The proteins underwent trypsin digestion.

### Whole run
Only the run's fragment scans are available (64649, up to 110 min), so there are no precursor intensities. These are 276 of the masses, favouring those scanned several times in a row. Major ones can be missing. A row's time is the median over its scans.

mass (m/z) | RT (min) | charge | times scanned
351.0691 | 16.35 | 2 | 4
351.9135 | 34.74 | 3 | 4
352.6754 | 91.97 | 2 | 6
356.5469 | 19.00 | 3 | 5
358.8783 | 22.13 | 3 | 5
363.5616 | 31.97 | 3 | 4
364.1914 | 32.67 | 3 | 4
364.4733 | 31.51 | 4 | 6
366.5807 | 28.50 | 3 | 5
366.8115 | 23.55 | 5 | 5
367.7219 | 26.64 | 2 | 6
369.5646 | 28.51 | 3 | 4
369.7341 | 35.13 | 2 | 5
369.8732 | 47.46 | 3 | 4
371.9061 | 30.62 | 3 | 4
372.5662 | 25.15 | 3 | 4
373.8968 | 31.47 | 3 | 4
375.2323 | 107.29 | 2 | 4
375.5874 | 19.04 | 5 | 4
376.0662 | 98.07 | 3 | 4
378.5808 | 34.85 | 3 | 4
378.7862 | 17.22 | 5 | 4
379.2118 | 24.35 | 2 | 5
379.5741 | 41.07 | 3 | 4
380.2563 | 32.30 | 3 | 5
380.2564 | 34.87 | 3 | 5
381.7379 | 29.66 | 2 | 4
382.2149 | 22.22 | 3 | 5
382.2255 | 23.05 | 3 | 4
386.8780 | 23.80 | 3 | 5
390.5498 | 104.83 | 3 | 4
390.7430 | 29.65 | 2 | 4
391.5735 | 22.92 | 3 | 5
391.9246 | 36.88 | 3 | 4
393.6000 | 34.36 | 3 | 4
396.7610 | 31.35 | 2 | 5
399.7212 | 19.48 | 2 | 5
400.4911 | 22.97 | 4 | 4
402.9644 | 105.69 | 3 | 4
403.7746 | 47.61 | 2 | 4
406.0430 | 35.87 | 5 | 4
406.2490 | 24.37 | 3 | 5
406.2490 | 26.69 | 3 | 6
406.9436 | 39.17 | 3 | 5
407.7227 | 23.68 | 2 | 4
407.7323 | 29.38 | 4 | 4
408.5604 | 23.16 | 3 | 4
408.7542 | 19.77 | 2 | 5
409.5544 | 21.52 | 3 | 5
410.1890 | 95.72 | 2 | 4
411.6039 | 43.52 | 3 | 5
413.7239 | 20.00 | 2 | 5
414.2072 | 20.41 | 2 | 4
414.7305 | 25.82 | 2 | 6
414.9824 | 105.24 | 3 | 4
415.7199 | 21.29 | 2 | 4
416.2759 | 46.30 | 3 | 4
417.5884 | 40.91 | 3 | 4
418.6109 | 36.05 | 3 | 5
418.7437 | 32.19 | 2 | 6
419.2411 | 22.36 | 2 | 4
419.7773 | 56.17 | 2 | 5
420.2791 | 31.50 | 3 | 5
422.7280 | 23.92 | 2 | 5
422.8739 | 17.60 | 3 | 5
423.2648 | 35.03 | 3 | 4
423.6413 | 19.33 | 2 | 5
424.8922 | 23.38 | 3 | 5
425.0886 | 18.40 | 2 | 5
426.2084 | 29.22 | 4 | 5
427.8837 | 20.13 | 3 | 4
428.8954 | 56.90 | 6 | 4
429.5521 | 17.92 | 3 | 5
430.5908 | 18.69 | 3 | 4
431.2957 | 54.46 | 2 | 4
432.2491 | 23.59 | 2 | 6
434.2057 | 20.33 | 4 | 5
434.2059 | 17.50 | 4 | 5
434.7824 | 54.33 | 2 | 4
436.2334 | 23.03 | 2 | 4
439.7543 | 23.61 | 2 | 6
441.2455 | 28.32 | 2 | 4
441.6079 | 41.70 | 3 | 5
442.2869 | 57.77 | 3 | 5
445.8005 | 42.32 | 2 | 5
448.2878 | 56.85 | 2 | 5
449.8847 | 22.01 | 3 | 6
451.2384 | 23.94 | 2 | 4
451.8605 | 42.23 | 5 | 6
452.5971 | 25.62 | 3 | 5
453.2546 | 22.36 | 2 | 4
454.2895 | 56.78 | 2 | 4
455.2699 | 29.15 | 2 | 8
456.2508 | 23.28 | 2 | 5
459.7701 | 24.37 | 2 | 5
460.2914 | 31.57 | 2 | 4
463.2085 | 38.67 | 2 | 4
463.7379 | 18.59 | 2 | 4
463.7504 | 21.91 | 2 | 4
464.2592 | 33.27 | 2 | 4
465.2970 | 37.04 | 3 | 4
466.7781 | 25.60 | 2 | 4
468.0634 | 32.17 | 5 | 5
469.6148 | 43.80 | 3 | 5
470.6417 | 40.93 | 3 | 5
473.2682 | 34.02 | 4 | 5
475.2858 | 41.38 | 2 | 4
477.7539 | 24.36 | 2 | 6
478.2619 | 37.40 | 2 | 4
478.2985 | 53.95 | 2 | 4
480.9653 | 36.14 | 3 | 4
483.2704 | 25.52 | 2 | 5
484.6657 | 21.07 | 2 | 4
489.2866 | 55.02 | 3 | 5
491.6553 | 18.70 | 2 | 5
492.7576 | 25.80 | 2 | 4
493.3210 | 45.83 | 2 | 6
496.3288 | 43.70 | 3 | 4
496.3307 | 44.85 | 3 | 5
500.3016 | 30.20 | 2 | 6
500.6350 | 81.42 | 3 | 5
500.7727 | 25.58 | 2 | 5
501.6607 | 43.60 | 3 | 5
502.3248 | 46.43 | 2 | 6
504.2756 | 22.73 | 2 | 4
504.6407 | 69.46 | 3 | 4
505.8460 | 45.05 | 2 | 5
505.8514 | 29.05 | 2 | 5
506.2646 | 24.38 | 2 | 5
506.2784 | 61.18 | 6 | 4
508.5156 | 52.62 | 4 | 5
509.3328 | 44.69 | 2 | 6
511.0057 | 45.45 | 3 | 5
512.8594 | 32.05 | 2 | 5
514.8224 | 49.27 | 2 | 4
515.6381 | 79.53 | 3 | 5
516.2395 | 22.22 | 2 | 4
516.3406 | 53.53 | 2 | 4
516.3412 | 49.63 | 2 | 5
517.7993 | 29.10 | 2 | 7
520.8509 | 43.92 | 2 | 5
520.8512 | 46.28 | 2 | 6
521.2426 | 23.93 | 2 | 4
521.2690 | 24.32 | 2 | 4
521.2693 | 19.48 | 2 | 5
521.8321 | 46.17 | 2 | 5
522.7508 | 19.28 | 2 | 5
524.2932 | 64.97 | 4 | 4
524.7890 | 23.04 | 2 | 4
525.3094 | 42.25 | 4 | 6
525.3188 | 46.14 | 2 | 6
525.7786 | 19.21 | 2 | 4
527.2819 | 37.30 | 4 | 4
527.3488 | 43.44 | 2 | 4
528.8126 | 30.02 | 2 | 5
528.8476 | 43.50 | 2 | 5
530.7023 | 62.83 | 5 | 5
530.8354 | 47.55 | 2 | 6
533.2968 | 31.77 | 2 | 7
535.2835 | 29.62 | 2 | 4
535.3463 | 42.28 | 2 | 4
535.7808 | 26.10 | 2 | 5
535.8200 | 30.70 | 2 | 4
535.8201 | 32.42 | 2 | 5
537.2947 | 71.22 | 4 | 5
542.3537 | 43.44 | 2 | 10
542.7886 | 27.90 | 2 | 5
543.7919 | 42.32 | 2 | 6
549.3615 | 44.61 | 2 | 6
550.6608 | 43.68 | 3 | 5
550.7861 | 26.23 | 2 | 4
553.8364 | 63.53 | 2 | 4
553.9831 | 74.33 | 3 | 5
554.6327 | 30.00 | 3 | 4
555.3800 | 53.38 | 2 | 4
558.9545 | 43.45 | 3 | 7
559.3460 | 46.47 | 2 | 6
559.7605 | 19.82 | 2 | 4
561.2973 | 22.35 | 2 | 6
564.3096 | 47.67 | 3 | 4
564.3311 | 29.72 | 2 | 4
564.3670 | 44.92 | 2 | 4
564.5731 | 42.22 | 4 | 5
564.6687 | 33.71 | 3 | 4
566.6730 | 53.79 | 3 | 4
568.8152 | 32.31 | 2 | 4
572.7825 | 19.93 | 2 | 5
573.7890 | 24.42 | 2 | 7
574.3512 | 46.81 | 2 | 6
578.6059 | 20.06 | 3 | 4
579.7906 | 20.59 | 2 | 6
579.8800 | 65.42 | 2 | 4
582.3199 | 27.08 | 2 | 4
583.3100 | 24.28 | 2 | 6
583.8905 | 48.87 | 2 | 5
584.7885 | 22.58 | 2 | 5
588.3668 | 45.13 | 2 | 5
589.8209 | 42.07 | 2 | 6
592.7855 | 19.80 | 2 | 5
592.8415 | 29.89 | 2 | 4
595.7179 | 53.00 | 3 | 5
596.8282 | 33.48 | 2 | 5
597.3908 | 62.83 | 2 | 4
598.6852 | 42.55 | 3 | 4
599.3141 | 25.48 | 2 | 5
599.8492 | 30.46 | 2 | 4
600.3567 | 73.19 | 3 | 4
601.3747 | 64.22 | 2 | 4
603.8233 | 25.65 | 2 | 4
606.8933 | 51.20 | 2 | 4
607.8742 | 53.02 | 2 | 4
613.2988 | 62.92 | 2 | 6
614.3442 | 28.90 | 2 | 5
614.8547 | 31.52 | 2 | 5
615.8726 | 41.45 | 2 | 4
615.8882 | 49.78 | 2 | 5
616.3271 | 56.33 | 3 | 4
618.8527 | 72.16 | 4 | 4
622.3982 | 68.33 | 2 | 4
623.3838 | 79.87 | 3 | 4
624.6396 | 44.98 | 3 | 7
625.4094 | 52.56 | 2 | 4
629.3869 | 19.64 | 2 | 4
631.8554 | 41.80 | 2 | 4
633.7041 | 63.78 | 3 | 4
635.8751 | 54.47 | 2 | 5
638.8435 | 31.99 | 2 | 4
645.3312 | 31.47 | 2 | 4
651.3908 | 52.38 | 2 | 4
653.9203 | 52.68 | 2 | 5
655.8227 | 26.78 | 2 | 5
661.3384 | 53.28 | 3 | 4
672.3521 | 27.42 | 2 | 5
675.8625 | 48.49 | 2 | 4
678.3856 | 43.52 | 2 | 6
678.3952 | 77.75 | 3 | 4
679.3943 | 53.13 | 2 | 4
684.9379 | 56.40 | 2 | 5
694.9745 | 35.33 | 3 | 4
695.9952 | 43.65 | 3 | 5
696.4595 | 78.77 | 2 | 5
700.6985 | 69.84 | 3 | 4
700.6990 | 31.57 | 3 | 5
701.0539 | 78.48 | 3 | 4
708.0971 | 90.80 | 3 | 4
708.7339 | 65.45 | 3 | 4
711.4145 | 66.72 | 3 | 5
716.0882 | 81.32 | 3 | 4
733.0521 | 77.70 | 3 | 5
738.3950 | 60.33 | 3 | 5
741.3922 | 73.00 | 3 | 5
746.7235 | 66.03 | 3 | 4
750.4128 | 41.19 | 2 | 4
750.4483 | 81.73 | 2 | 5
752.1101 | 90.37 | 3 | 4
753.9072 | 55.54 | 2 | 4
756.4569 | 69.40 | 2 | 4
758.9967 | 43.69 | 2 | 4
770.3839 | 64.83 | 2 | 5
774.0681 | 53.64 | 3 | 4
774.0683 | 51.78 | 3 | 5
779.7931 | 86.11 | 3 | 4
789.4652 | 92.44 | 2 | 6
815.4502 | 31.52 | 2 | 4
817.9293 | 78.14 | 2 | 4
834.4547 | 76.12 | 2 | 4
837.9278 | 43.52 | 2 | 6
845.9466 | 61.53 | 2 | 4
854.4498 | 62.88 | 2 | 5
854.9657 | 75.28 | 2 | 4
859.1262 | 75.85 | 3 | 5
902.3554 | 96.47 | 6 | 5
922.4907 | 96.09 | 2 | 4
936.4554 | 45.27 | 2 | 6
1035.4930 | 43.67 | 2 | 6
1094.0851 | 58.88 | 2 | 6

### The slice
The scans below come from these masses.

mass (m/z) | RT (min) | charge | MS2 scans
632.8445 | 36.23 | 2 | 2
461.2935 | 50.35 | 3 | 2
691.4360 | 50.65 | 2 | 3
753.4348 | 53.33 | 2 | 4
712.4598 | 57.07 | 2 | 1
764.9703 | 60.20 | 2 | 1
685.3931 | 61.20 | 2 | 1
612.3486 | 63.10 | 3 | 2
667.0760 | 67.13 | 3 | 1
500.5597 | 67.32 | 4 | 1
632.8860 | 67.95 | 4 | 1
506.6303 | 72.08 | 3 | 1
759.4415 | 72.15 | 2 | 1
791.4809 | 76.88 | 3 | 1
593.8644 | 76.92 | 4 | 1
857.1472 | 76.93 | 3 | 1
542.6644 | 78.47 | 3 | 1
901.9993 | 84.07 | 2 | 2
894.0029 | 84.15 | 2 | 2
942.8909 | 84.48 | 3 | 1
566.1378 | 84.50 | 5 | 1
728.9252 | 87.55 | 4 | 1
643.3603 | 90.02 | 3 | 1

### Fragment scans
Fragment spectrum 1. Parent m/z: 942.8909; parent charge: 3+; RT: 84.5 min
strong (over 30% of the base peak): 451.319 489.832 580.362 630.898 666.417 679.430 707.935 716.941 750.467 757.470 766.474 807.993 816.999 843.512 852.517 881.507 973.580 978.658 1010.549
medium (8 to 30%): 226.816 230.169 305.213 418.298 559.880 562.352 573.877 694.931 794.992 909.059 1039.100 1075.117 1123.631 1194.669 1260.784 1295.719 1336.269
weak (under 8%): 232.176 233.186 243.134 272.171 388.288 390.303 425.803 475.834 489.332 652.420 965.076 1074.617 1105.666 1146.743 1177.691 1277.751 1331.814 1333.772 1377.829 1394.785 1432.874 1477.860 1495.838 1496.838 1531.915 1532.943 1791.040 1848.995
Peak identities:
y1 +K[+304.2071]: 451.319
y2 +E: 580.362
y3 +V: 679.430
y4 +A: 750.467
y5 +M: 881.507
y6 +E: 1010.549
y7 +I: 1123.631
y8 +A: 1194.669
y9 +T: 1295.719
y10 +V: 1394.785
y11 +T: 1495.838
y15: 1848.995
b1 +[+304.2071]-L: 418.298
b2++ +K[+304.2071]: 425.803
b3 +Q: 978.658
b3++: 489.832
b5 +PA: 1146.743
b5++: 573.877
b6 +N: 1260.784
b6++: 630.898
b7 +A: 1331.814
b7++: 666.417
b8 +T: 1432.874
b8++: 716.941
b9++ +V: 766.474
b10++ +T: 816.999
b11++ +A: 852.517
b12++ +I: 909.059
b13++ +E: 973.580
b14++ +M: 1039.100
b15++ +A: 1074.617
y2-H2O: 562.352
b8-H2O++: 707.935
b9-H2O++: 757.470
b10-H2O++: 807.993
b11-H2O++: 843.512
a1: 390.303
int. IE: 243.134
cleaved tag: 305.213
b15++ M+1: 1075.117
y11 M+1: 1496.838
Likeliest peptide: [+304.2071]-LK[+304.2071]QPANATVTAIEMAVEK[+304.2071] (prob. 99%)

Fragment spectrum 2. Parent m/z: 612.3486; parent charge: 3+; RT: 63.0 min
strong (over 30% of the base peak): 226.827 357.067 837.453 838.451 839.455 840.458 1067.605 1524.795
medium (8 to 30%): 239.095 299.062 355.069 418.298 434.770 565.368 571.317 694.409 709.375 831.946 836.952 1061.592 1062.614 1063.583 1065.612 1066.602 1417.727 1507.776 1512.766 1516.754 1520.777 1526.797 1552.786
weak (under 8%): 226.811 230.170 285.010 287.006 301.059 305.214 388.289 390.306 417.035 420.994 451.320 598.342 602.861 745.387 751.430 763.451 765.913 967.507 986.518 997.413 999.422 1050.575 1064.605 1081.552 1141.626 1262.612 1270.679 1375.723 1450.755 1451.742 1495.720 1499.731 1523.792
Peak identities:
y4++: 434.770
y7 +GSE: 1141.626
y7++: 571.317
y8 +E: 1270.679
y9 +F: 1417.727
y9++: 709.375
b1 +[+304.2071]-L: 418.298
b2 +F: 565.368
b3 +E: 694.409
b4 +G: 751.430
b6 +SE: 967.507
b7 +N: 1081.552
y6-H2O: 1066.602
a1: 390.306
cleaved tag: 305.214
Likeliest peptide: [+304.2071]-LFEGSENFK[+304.2071]R (prob. 99%)

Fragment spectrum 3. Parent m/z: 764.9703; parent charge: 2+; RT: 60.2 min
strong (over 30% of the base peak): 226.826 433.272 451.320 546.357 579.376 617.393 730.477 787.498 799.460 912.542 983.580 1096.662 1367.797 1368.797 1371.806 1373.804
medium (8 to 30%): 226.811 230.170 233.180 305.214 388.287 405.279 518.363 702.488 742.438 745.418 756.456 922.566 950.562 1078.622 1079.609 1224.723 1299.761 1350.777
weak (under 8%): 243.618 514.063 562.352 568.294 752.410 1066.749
Peak identities:
y1 +K[+304.2071]: 451.320
y2 +Q: 579.376
y3 +Y: 742.438
y4 +G: 799.460
y5 +L: 912.542
y6 +A: 983.580
y7 +I: 1096.662
b1 +[+304.2071]-Q: 433.272
b2 +I: 546.357
b3 +A: 617.393
b4 +L: 730.477
b5 +G: 787.498
b6 +Y: 950.562
b7 +Q: 1078.622
y2-NH3: 562.352
a1: 405.279
a2: 518.363
a6: 922.566
p-NH3++: 756.456
cleaved tag: 305.214
Likeliest peptide: [+304.2071]-QIALGYQK[+304.2071] (prob. 99%)

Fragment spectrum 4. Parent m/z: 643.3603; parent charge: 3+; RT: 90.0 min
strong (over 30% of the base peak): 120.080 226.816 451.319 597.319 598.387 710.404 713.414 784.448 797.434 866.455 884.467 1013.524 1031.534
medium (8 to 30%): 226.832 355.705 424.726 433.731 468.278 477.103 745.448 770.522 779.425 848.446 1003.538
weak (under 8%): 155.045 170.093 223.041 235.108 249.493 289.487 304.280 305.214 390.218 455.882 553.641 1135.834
Peak identities:
y1 +K[+304.2071]: 451.319
y2 +F: 598.387
y3 +D: 713.414
y4 +A: 784.448
b1 +[+304.2071]-Y: 468.278
b2 +E: 597.319
b3 +L: 710.404
b4 +S: 797.434
b5 +S: 884.467
b6 +F: 1031.534
b4-H2O: 779.425
b5-H2O: 866.455
b6-H2O: 1013.524
a6: 1003.538
int. SF: 235.108
imm F: 120.080
cleaved tag: 305.214
Likeliest peptide: [+304.2071]-YELSSFIADFK[+304.2071] (prob. 99%)

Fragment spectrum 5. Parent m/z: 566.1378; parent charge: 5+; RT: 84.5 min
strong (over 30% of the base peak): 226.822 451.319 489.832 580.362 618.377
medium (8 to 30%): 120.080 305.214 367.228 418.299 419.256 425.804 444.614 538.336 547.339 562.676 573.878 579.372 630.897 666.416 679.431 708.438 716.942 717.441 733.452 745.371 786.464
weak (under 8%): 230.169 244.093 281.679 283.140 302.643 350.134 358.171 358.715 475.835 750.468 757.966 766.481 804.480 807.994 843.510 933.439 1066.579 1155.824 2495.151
The same neutral mass as scan 1, at another charge and at about the same time. Shared peaks include scan 1's b6++, b7++, b8++, b9++, y1, y2, y3 and y4.
Peak identities:
y1 +K[+304.2071]: 451.319
y2 +E: 580.362
y3 +V: 679.431
y4 +A: 750.468
b1 +[+304.2071]-L: 418.299
b2++ +K[+304.2071]: 425.804
b3++ +Q: 489.832
b5++ +PA: 573.878
b6++ +N: 630.897
b7++ +A: 666.416
b8++ +T: 716.942
b9++ +V: 766.481
y2-H2O++: 281.679
y4-NH3++: 367.228
b9-NH3++: 757.966
b10-H2O++: 807.994
b11-H2O++: 843.510
int. PAN: 283.140
int. ANAT: 358.171
cleaved tag: 305.214
Likeliest peptide: [+304.2071]-LK[+304.2071]QPANATVTAIEMAVEK[+304.2071] (prob. 99%)

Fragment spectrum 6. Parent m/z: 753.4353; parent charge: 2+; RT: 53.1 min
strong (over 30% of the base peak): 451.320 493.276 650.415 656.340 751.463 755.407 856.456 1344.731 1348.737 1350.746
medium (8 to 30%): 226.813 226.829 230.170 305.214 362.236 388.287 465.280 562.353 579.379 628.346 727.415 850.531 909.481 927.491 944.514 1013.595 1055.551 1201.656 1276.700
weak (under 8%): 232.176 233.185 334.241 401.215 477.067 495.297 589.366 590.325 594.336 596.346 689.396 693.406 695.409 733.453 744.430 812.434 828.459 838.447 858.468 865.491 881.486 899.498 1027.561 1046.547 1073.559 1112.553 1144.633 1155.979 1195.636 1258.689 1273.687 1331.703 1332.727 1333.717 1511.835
Peak identities:
y1 +K[+304.2071]: 451.320
y2 +Q: 579.379
y3 +A: 650.415
y4 +T: 751.463
y5 +V: 850.531
y6 +Y: 1013.595
y7 +M: 1144.633
b1 +[+304.2071]-G: 362.236
b2 +M: 493.276
b3 +Y: 656.340
b4 +V: 755.407
b5 +T: 856.456
b6 +A: 927.491
b7 +Q: 1055.551
y2-NH3: 562.353
y4-H2O: 733.453
b5-H2O: 838.447
b6-H2O: 909.481
a1: 334.241
a2: 465.280
a3: 628.346
a4: 727.415
a5: 828.459
a6: 899.498
a7: 1027.561
p-H2O++: 744.430
cleaved tag: 305.214
Likeliest peptide: [+304.2071]-GMYVTAQK[+304.2071] (prob. 99%)

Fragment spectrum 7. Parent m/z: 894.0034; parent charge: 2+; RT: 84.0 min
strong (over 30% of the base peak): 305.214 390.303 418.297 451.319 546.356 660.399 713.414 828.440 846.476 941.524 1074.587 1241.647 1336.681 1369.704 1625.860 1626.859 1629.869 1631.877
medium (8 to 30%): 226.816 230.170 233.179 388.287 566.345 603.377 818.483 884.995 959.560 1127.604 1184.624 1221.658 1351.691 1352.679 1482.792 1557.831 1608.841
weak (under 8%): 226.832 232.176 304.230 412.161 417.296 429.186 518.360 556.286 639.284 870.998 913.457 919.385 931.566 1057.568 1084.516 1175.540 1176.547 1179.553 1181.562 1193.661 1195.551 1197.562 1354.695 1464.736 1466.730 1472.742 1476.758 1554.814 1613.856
Peak identities:
y1 +K[+304.2071]: 451.319
y2 +D: 566.345
y3 +F: 713.414
y4 +D: 828.440
y5 +L: 941.524
y6 +W: 1127.604
y7 +G: 1184.624
y8 +G: 1241.647
y9 +Q: 1369.704
b1 +[+304.2071]-I: 418.297
b2 +Q: 546.356
b3 +G: 603.377
b4 +G: 660.399
b5 +W: 846.476
b6 +L: 959.560
b7 +D: 1074.587
b8 +F: 1221.658
b9 +D: 1336.681
y9-H2O: 1351.691
y9-NH3: 1352.679
b7-NH3: 1057.568
a1: 390.303
a2: 518.360
a5: 818.483
a6: 931.566
a8: 1193.661
p-H2O++: 884.995
int. QGGW: 429.186
cleaved tag: 305.214
Likeliest peptide: [+304.2071]-IQGGWLDFDK[+304.2071] (prob. 99%)

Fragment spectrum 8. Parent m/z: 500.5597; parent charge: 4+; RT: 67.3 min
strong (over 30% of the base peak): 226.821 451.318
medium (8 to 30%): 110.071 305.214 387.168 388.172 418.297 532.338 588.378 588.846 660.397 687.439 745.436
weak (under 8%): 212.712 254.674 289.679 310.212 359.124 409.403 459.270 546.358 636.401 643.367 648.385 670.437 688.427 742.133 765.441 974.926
Peak identities:
y1 +K[+304.2071]: 451.318
y2 +H: 588.378
y3 +V: 687.439
y5++ +TE: 459.270
b1 +[+304.2071]-L: 418.297
b2 +N: 532.338
b3 +Q: 660.397
b3-NH3: 643.367
int. PVI: 310.212
imm H: 110.071
cleaved tag: 305.214
Likeliest peptide: [+304.2071]-LNQPVIITEVHK[+304.2071] (prob. 99%)

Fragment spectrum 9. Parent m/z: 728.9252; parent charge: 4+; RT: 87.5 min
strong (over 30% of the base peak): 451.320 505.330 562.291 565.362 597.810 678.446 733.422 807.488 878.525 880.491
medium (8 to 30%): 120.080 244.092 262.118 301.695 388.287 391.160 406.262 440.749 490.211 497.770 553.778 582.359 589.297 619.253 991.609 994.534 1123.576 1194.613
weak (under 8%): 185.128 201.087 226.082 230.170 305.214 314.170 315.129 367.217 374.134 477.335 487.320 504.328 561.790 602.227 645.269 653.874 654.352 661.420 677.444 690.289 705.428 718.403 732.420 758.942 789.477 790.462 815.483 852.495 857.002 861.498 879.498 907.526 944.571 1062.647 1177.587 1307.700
Peak identities:
y1 +K[+304.2071]: 451.320
y2 +M: 582.359
b4: 718.403
b6 +IL: 944.571
b10++: 653.874
b12++ +PL: 758.942
b13++ +I: 815.483
b14-H2O++: 857.002
b15-H2O++: 907.526
cleaved tag: 305.214
Likeliest peptide: [+304.2071]-GELNILPGHAPLITTLETGVMK[+304.2071] (prob. 90%)
Likely co-fragmented peptide: [+304.2071]-TVPMFNEALAELNK[+304.2071]/3 at m/z 729.08, with b2 505.330, y2 565.362, y3 678.446, b4 733.422, y4 807.488, y5 878.525, b5 880.491, y6 991.609, b6 994.534, y7 1062.647, b7 1123.576, b8 1194.613, b9 1307.700

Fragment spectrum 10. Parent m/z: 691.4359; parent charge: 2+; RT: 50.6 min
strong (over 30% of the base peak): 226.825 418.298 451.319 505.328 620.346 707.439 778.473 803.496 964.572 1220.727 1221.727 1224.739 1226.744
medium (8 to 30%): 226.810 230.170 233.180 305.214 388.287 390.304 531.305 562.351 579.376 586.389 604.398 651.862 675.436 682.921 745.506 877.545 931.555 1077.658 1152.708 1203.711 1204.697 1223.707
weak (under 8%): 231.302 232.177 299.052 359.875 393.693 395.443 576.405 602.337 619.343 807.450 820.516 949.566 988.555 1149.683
Peak identities:
y1 +K[+304.2071]: 451.319
y2 +Q: 579.376
y3 +Q: 707.439
y4 +A: 778.473
y5 +V: 877.545
y6 +S: 964.572
b1 +[+304.2071]-L: 418.298
b2 +S: 505.328
b3 +V: 604.398
b4 +A: 675.436
b5 +Q: 803.496
b6 +Q: 931.555
y2-NH3: 562.351
b3-H2O: 586.389
a1: 390.304
a3: 576.405
p-NH3++: 682.921
cleaved tag: 305.214
Likeliest peptide: [+304.2071]-LSVAQQK[+304.2071] (prob. 99%)

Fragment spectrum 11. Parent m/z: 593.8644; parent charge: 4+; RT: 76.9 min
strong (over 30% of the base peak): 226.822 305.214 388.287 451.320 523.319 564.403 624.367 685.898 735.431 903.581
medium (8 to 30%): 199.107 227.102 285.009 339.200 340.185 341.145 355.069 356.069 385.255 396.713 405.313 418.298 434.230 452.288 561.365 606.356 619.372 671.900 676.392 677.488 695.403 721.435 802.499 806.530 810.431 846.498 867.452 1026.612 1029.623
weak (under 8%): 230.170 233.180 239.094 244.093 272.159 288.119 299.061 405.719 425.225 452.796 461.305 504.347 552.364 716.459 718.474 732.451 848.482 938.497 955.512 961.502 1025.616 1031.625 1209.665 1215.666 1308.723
Peak identities:
y1 +K[+304.2071]: 451.320
y2 +L: 564.403
y3 +L: 677.488
y4 +E: 806.530
y5 +P: 903.581
b2 +[+304.2071]-FA: 523.319
b3 +T: 624.367
b4 +A: 695.403
b5 +D: 810.431
b6 +G: 867.452
b7 +A: 938.497
b8++ +K[+304.2071]: 685.898
b9++ +V: 735.431
b11++ +PE: 848.482
b3-H2O: 606.356
int. PE-CO: 199.107
int. PE: 227.102
int. ADG: 244.093
int. TAD: 288.119
int. PEL: 340.185
int. AK[+304.2071]: 504.347
int. GAK[+304.2071]: 561.365
int. DGAK[+304.2071]: 676.392
cleaved tag: 305.214
Likeliest peptide: [+304.2071]-FATADGAK[+304.2071]VPELLK[+304.2071] (prob. 99%)

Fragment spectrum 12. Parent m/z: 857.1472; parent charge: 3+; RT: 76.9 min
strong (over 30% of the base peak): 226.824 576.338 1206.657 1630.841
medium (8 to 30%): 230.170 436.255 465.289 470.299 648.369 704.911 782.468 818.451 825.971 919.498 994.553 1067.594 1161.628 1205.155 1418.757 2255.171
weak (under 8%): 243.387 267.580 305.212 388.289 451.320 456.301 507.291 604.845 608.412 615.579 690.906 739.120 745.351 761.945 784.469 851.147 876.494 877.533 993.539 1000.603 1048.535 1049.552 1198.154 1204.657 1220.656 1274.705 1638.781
Peak identities:
y7: 818.451
y8 +T: 919.498
y9 +E: 1048.535
y10 +I: 1161.628
y11 +I: 1274.705
y13 +GS: 1418.757
y15 +PD: 1630.841
b1 +[+304.2071]-M: 436.255
b2 +A: 507.291
b3++ +K[+304.2071]: 470.299
b5++ +PD: 576.338
b6++ +G: 604.845
b7++ +S: 648.369
b8++ +I: 704.911
b10++ +IE: 825.971
b11++ +T: 876.494
b15++: 1067.594
b17++ +NF: 1198.154
p-H2O+++: 851.147
cleaved tag: 305.212
Likeliest peptide: [+304.2071]-MAK[+304.2071]PDGSIIETPITANFR (prob. 99%)

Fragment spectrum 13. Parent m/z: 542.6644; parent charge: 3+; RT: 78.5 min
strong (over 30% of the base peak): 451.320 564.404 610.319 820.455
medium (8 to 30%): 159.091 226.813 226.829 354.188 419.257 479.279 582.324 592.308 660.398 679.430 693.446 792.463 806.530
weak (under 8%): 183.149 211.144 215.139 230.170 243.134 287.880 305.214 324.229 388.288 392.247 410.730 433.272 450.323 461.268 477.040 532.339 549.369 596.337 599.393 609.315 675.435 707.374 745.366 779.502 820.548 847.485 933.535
Peak identities:
y1 +K[+304.2071]: 451.320
y2 +L: 564.404
y3 +E: 693.446
y4 +I: 806.530
b1 +[+304.2071]-S: 392.247
b2 +S: 479.279
b3 +M: 610.319
b4 +P: 707.374
b5 +I: 820.455
b6 +I: 933.535
y3-H2O: 675.435
b2-H2O: 461.268
b3-H2O: 592.308
a3: 582.324
a5: 792.463
int. PI-CO: 183.149
int. PI: 211.144
int. IE-CO: 215.139
int. IE: 243.134
int. PII: 324.229
cleaved tag: 305.214
Likeliest peptide: [+304.2071]-SSMPIIELK[+304.2071] (prob. 99%)

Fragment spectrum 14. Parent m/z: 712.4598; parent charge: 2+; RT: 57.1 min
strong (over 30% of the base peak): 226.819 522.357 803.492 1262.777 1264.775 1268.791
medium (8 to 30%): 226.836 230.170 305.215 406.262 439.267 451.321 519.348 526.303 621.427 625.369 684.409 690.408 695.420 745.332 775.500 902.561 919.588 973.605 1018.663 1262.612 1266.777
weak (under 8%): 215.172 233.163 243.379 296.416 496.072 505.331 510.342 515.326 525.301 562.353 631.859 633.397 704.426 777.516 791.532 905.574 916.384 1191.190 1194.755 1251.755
Peak identities:
y1 +K[+304.2071]: 451.321
y2 +A: 522.357
y3 +V: 621.427
y5 +GL: 791.532
b3 +EAK[+304.2071]: 633.397
b4 +G: 690.408
b5 +L: 803.492
b6 +V: 902.561
b7 +A: 973.605
y2-NH3: 505.331
a5: 775.500
cleaved tag: 305.215
Likeliest peptide: EAK[+304.2071]GLVAK[+304.2071] (prob. 98%)

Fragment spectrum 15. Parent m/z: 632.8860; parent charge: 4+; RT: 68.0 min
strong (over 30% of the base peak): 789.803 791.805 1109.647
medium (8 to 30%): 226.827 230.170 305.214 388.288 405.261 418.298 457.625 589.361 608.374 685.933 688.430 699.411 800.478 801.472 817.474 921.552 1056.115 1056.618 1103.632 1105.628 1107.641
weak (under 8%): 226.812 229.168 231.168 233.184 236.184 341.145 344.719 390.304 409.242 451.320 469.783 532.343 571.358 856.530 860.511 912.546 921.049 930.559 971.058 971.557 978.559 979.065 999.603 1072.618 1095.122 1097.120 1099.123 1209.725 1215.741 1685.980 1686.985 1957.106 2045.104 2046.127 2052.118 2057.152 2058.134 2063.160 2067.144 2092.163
Peak identities:
y1 +K[+304.2071]: 451.320
y4++ +TTR: 405.261
y5++ +E: 469.783
y6++ +K[+304.2071]: 685.933
y6+++: 457.625
y9++ +LLD: 856.530
y9+++: 571.358
y10++ +E: 921.049
y13++ +NGV: 1056.115
b1 +[+304.2071]-L: 418.298
b2 +N: 532.343
b3 +G: 589.361
b4 +V: 688.430
b5 +E: 817.474
b6 +L: 930.559
b10++: 860.511
b6-H2O: 912.546
a1: 390.304
cleaved tag: 305.214
y10++ M+1: 921.552
y13++ M+1: 1056.618
Likeliest peptide: [+304.2071]-LNGVELLDK[+304.2071]ETTRK[+304.2071] (prob. 99%)

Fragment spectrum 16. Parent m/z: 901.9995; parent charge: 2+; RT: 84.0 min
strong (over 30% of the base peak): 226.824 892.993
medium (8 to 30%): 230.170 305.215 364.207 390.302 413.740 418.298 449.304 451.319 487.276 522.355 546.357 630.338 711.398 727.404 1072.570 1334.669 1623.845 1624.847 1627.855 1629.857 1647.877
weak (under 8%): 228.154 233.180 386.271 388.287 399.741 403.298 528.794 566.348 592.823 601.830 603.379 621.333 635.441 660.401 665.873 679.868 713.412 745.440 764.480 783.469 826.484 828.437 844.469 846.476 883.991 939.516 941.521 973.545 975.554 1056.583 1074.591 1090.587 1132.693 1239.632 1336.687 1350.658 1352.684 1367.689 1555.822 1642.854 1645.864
Relative to scan 7, the neutral mass is about 15.99 Da heavier. Shared peaks include scan 7's b2, b3, b4, y1, y2, y3, y4 and y5. Moved by the same mass: that scan's b6 to 975.554, b7 to 1090.587, b9 to 1352.684.
Peak identities:
y1 +K[+304.2071]: 451.319
y2 +D: 566.348
y3 +F: 713.412
y4 +D: 828.437
y5 +L: 941.521
b1 +[+304.2071]-I: 418.298
b2 +Q: 546.357
b3 +G: 603.379
b4 +G: 660.401
b6 +W[+15.9949]L: 975.554
b7 +D: 1090.587
b9 +FD: 1352.684
y8-H2O: 1239.632
y9-H2O: 1367.689
b5-H2O: 844.469
b7-H2O: 1072.570
b9-H2O: 1334.669
a1: 390.302
p-H2O++: 892.993
cleaved tag: 305.215
Likeliest peptide: [+304.2071]-IQGGW[+15.9949]LDFDK[+304.2071] (prob. 70%)

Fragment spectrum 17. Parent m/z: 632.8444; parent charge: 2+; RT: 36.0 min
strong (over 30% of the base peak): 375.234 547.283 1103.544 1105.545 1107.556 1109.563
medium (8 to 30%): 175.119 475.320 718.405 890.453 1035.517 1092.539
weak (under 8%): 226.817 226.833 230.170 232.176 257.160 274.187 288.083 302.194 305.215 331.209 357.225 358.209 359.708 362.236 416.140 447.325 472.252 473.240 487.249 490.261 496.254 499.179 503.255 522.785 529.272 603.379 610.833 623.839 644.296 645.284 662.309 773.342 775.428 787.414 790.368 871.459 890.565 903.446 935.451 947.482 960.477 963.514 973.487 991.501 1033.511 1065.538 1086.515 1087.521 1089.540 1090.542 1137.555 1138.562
Peak identities:
y1 +R: 175.119
y2 +V: 274.187
y3 +T: 375.234
y4 +D: 490.261
y5 +G: 547.283
y6 +D: 662.309
y7 +Q: 790.368
y8 +I: 903.446
b1 +[+304.2071]-G: 362.236
b2 +I: 475.320
b3 +Q: 603.379
b4 +D: 718.405
b5 +G: 775.428
b6 +D: 890.453
b7 +T: 991.501
y2-NH3: 257.160
y3-H2O: 357.225
y3-NH3: 358.209
y4-H2O: 472.252
y4-NH3: 473.240
y5-H2O: 529.272
y6-H2O: 644.296
y6-NH3: 645.284
y7-NH3: 773.342
b7-H2O: 973.487
a2: 447.325
p-H2O++: 623.839
int. DGD: 288.083
int. QDGD: 416.140
cleaved tag: 305.215
Likeliest peptide: [+304.2071]-GIQDGDTVR (prob. 99%)

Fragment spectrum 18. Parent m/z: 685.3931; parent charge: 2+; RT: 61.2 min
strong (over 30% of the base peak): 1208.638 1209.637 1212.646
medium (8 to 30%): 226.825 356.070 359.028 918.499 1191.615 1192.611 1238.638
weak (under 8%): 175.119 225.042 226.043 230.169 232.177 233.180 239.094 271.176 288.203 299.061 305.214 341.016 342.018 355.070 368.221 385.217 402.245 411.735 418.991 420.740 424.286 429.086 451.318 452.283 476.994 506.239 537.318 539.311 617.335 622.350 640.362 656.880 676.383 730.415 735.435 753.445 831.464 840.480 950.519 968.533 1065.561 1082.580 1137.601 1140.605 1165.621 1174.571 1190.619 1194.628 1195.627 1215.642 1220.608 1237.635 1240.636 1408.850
Peak identities:
y1 +R: 175.119
y2 +I: 288.203
y3 +N: 402.245
y5 +SQ: 617.335
y6 +L: 730.415
y7 +T: 831.464
y8 +S: 918.499
b1 +[+304.2071]-F: 452.283
b2 +S: 539.311
b3 +T: 640.362
b4 +L: 753.445
b5 +S: 840.480
b6 +Q: 968.533
b7 +N: 1082.580
y2-NH3: 271.176
y3-NH3: 385.217
b3-H2O: 622.350
b4-H2O: 735.435
b6-H2O: 950.519
b7-NH3: 1065.561
a1: 424.286
p-H2O++: 676.383
cleaved tag: 305.214
Likeliest peptide: [+304.2071]-FSTLSQNIR (prob. 99%)

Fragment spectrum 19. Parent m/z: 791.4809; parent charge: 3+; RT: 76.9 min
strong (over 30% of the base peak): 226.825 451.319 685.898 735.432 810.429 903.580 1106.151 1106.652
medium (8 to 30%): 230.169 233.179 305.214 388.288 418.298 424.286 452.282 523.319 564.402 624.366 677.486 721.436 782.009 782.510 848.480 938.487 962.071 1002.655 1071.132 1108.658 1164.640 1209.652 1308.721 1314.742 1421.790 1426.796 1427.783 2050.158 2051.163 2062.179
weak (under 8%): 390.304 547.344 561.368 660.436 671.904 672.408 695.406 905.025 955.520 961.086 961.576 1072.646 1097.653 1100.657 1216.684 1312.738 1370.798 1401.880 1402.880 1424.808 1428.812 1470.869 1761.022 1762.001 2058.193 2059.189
Same neutral mass as scan 11, in a different charge state and at about the same time. Shared peaks include scan 11's b7, b8++, b9++, b11++, y1, y2, y3 and y5.
Peak identities:
y1 +K[+304.2071]: 451.319
y2 +L: 564.402
y3 +L: 677.486
y5 +PE: 903.580
y6 +V: 1002.655
y9++ +GAK[+304.2071]: 782.009
y13++: 961.086
b1 +[+304.2071]-F: 452.282
b2 +A: 523.319
b3 +T: 624.366
b4 +A: 695.406
b5 +D: 810.429
b7 +GA: 938.487
b8 +K[+304.2071]: 1370.798
b8++: 685.898
b9++ +V: 735.432
b11++ +PE: 848.480
b12++ +L: 905.025
a1: 424.286
int. GAK[+304.2071]: 561.368
int. GAK[+304.2071]V: 660.436
cleaved tag: 305.214
y9++ M+1: 782.510
Likeliest peptide: [+304.2071]-FATADGAK[+304.2071]VPELLK[+304.2071] (prob. 99%)

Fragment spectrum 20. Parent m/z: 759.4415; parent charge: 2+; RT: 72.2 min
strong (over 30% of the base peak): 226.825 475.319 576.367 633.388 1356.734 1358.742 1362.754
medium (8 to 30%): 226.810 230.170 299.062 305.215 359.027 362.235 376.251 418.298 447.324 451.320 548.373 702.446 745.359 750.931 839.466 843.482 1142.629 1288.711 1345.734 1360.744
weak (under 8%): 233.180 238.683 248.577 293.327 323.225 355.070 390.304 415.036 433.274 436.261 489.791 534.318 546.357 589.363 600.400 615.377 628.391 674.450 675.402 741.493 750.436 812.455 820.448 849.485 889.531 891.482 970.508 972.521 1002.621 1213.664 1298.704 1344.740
Peak identities:
y7: 843.482
y8 +E: 972.521
y10 +GI: 1142.629
b1 +[+304.2071]-A: 376.251
b2 +G: 433.274
b3 +I: 546.357
b4 +E: 675.402
b6 +LT: 889.531
b7 +L: 1002.621
p-H2O++: 750.436
p-NH3++: 750.931
cleaved tag: 305.215
Likeliest peptide: [+304.2071]-AGIELTLFHGR (prob. 90%)

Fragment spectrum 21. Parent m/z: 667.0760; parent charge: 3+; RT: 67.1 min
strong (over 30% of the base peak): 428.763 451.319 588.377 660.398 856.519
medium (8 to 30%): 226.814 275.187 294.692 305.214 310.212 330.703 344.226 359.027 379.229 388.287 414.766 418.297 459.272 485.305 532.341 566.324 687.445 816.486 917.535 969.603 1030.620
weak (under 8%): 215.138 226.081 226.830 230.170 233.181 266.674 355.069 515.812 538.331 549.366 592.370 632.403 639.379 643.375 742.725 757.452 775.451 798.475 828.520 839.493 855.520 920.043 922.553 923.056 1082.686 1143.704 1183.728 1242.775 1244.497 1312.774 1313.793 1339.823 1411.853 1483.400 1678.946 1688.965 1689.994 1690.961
The same neutral mass as scan 8, in a different charge state and at about the same time. Shared peaks include scan 8's b1, b2, b3, y1, y2, y3 and y5++.
Peak identities:
y1 +K[+304.2071]: 451.319
y2 +H: 588.377
y2++: 294.692
y3 +V: 687.445
y3++: 344.226
y4 +E: 816.486
y5 +T: 917.535
y5++: 459.272
y6 +I: 1030.620
y6++: 515.812
y7 +I: 1143.704
y8 +V: 1242.775
y9 +P: 1339.823
b1 +[+304.2071]-L: 418.297
b2 +N: 532.341
b3 +Q: 660.398
b4 +P: 757.452
b5 +V: 856.519
b6 +I: 969.603
b7 +I: 1082.686
b8 +T: 1183.728
b9 +E: 1312.774
b10 +V: 1411.853
y4-H2O: 798.475
b3-NH3: 643.375
b5-NH3: 839.493
a3: 632.403
a5: 828.520
int. IT: 215.138
int. PVI: 310.212
cleaved tag: 305.214
Likeliest peptide: [+304.2071]-LNQPVIITEVHK[+304.2071] (prob. 99%)

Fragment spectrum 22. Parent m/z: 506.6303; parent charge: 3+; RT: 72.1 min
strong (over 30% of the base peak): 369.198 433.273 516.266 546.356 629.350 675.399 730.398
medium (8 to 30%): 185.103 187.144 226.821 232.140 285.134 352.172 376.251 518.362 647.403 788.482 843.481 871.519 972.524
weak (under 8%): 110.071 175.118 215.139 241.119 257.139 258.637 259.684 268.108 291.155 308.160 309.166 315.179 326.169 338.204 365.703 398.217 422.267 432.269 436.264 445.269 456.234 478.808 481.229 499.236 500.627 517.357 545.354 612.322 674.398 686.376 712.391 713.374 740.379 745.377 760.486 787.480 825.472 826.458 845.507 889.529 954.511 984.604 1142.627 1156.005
The same neutral mass as scan 20, at another charge and at about the same time. Shared peaks include that scan's b1, b2, b3, b4, b6, y7, y8 and y10.
Peak identities:
y1 +R: 175.118
y2 +G: 232.140
y3 +H: 369.198
y3++: 185.103
y4 +F: 516.266
y4++: 258.637
y5 +L: 629.350
y5++: 315.179
y6 +T: 730.398
y6++: 365.703
y7 +L: 843.481
y8 +E: 972.524
y10 +GI: 1142.627
b1 +[+304.2071]-A: 376.251
b2 +G: 433.273
b3 +I: 546.356
b4 +E: 675.399
b5 +L: 788.482
b6 +T: 889.529
y3-NH3: 352.172
y4-NH3: 499.236
y5-NH3: 612.322
y6-H2O: 712.391
y6-NH3: 713.374
y7-H2O: 825.472
y7-NH3: 826.458
y8-H2O: 954.511
b6-H2O: 871.519
b7-H2O: 984.604
a3: 518.362
a4: 647.403
a5: 760.486
p-H2O+++: 500.627
int. LT-CO: 187.144
int. LT: 215.139
int. FH-CO: 257.139
int. FH: 285.134
int. LFH: 398.217
imm H: 110.071
Likeliest peptide: [+304.2071]-AGIELTLFHGR (prob. 99%)

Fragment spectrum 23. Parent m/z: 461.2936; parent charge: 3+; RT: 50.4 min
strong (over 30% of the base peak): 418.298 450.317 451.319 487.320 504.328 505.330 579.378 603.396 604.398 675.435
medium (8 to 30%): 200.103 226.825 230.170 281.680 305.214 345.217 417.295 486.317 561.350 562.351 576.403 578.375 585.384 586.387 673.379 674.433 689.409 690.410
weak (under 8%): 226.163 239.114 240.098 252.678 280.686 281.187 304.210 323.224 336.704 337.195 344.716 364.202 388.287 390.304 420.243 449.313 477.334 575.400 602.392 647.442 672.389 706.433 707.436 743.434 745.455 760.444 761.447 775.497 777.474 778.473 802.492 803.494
The same neutral mass as scan 10, in a different charge state and at about the same time. The peaks in common include that scan's b2, b3, b4, b5, y1, y2, y3 and y4.
Peak identities:
y1 +K[+304.2071]: 451.319
y1++: 226.163
y2 +Q: 579.378
y3 +Q: 707.436
y4 +A: 778.473
b1 +[+304.2071]-L: 418.298
b2 +S: 505.330
b3 +V: 604.398
b4 +A: 675.435
b5 +Q: 803.494
y2-NH3: 562.351
y2-NH3++: 281.680
y3-NH3: 690.410
y4-NH3: 761.447
b2-H2O: 487.320
b3-H2O: 586.387
a1: 390.304
a2: 477.334
a3: 576.403
a4: 647.442
a5: 775.497
int. AQ: 200.103
cleaved tag: 305.214
Likeliest peptide: [+304.2071]-LSVAQQK[+304.2071] (prob. 98%)

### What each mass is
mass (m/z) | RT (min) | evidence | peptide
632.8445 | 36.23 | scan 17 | [+304.2071]-GIQDGDTVR
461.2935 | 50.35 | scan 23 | [+304.2071]-LSVAQQK[+304.2071]
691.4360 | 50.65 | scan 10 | [+304.2071]-LSVAQQK[+304.2071]
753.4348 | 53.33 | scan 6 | [+304.2071]-GMYVTAQK[+304.2071]
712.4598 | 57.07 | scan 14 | EAK[+304.2071]GLVAK[+304.2071]
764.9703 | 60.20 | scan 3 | [+304.2071]-QIALGYQK[+304.2071]
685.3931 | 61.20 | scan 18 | [+304.2071]-FSTLSQNIR
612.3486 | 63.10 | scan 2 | [+304.2071]-LFEGSENFK[+304.2071]R
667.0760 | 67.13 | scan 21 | [+304.2071]-LNQPVIITEVHK[+304.2071]
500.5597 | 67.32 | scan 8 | [+304.2071]-LNQPVIITEVHK[+304.2071]
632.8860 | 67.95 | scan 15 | [+304.2071]-LNGVELLDK[+304.2071]ETTRK[+304.2071]
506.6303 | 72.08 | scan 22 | [+304.2071]-AGIELTLFHGR
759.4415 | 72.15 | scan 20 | [+304.2071]-AGIELTLFHGR
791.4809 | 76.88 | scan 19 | [+304.2071]-FATADGAK[+304.2071]VPELLK[+304.2071]
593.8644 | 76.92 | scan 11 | [+304.2071]-FATADGAK[+304.2071]VPELLK[+304.2071]
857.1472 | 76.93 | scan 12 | [+304.2071]-MAK[+304.2071]PDGSIIETPITANFR
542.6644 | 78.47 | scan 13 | [+304.2071]-SSMPIIELK[+304.2071]
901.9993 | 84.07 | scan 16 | [+304.2071]-IQGGW[+15.9949]LDFDK[+304.2071] (uncertain)
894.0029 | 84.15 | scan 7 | [+304.2071]-IQGGWLDFDK[+304.2071]
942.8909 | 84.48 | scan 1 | [+304.2071]-LK[+304.2071]QPANATVTAIEMAVEK[+304.2071]
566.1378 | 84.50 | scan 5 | [+304.2071]-LK[+304.2071]QPANATVTAIEMAVEK[+304.2071]
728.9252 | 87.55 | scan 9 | [+304.2071]-GELNILPGHAPLITTLETGVMK[+304.2071]
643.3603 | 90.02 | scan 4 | [+304.2071]-YELSSFIADFK[+304.2071]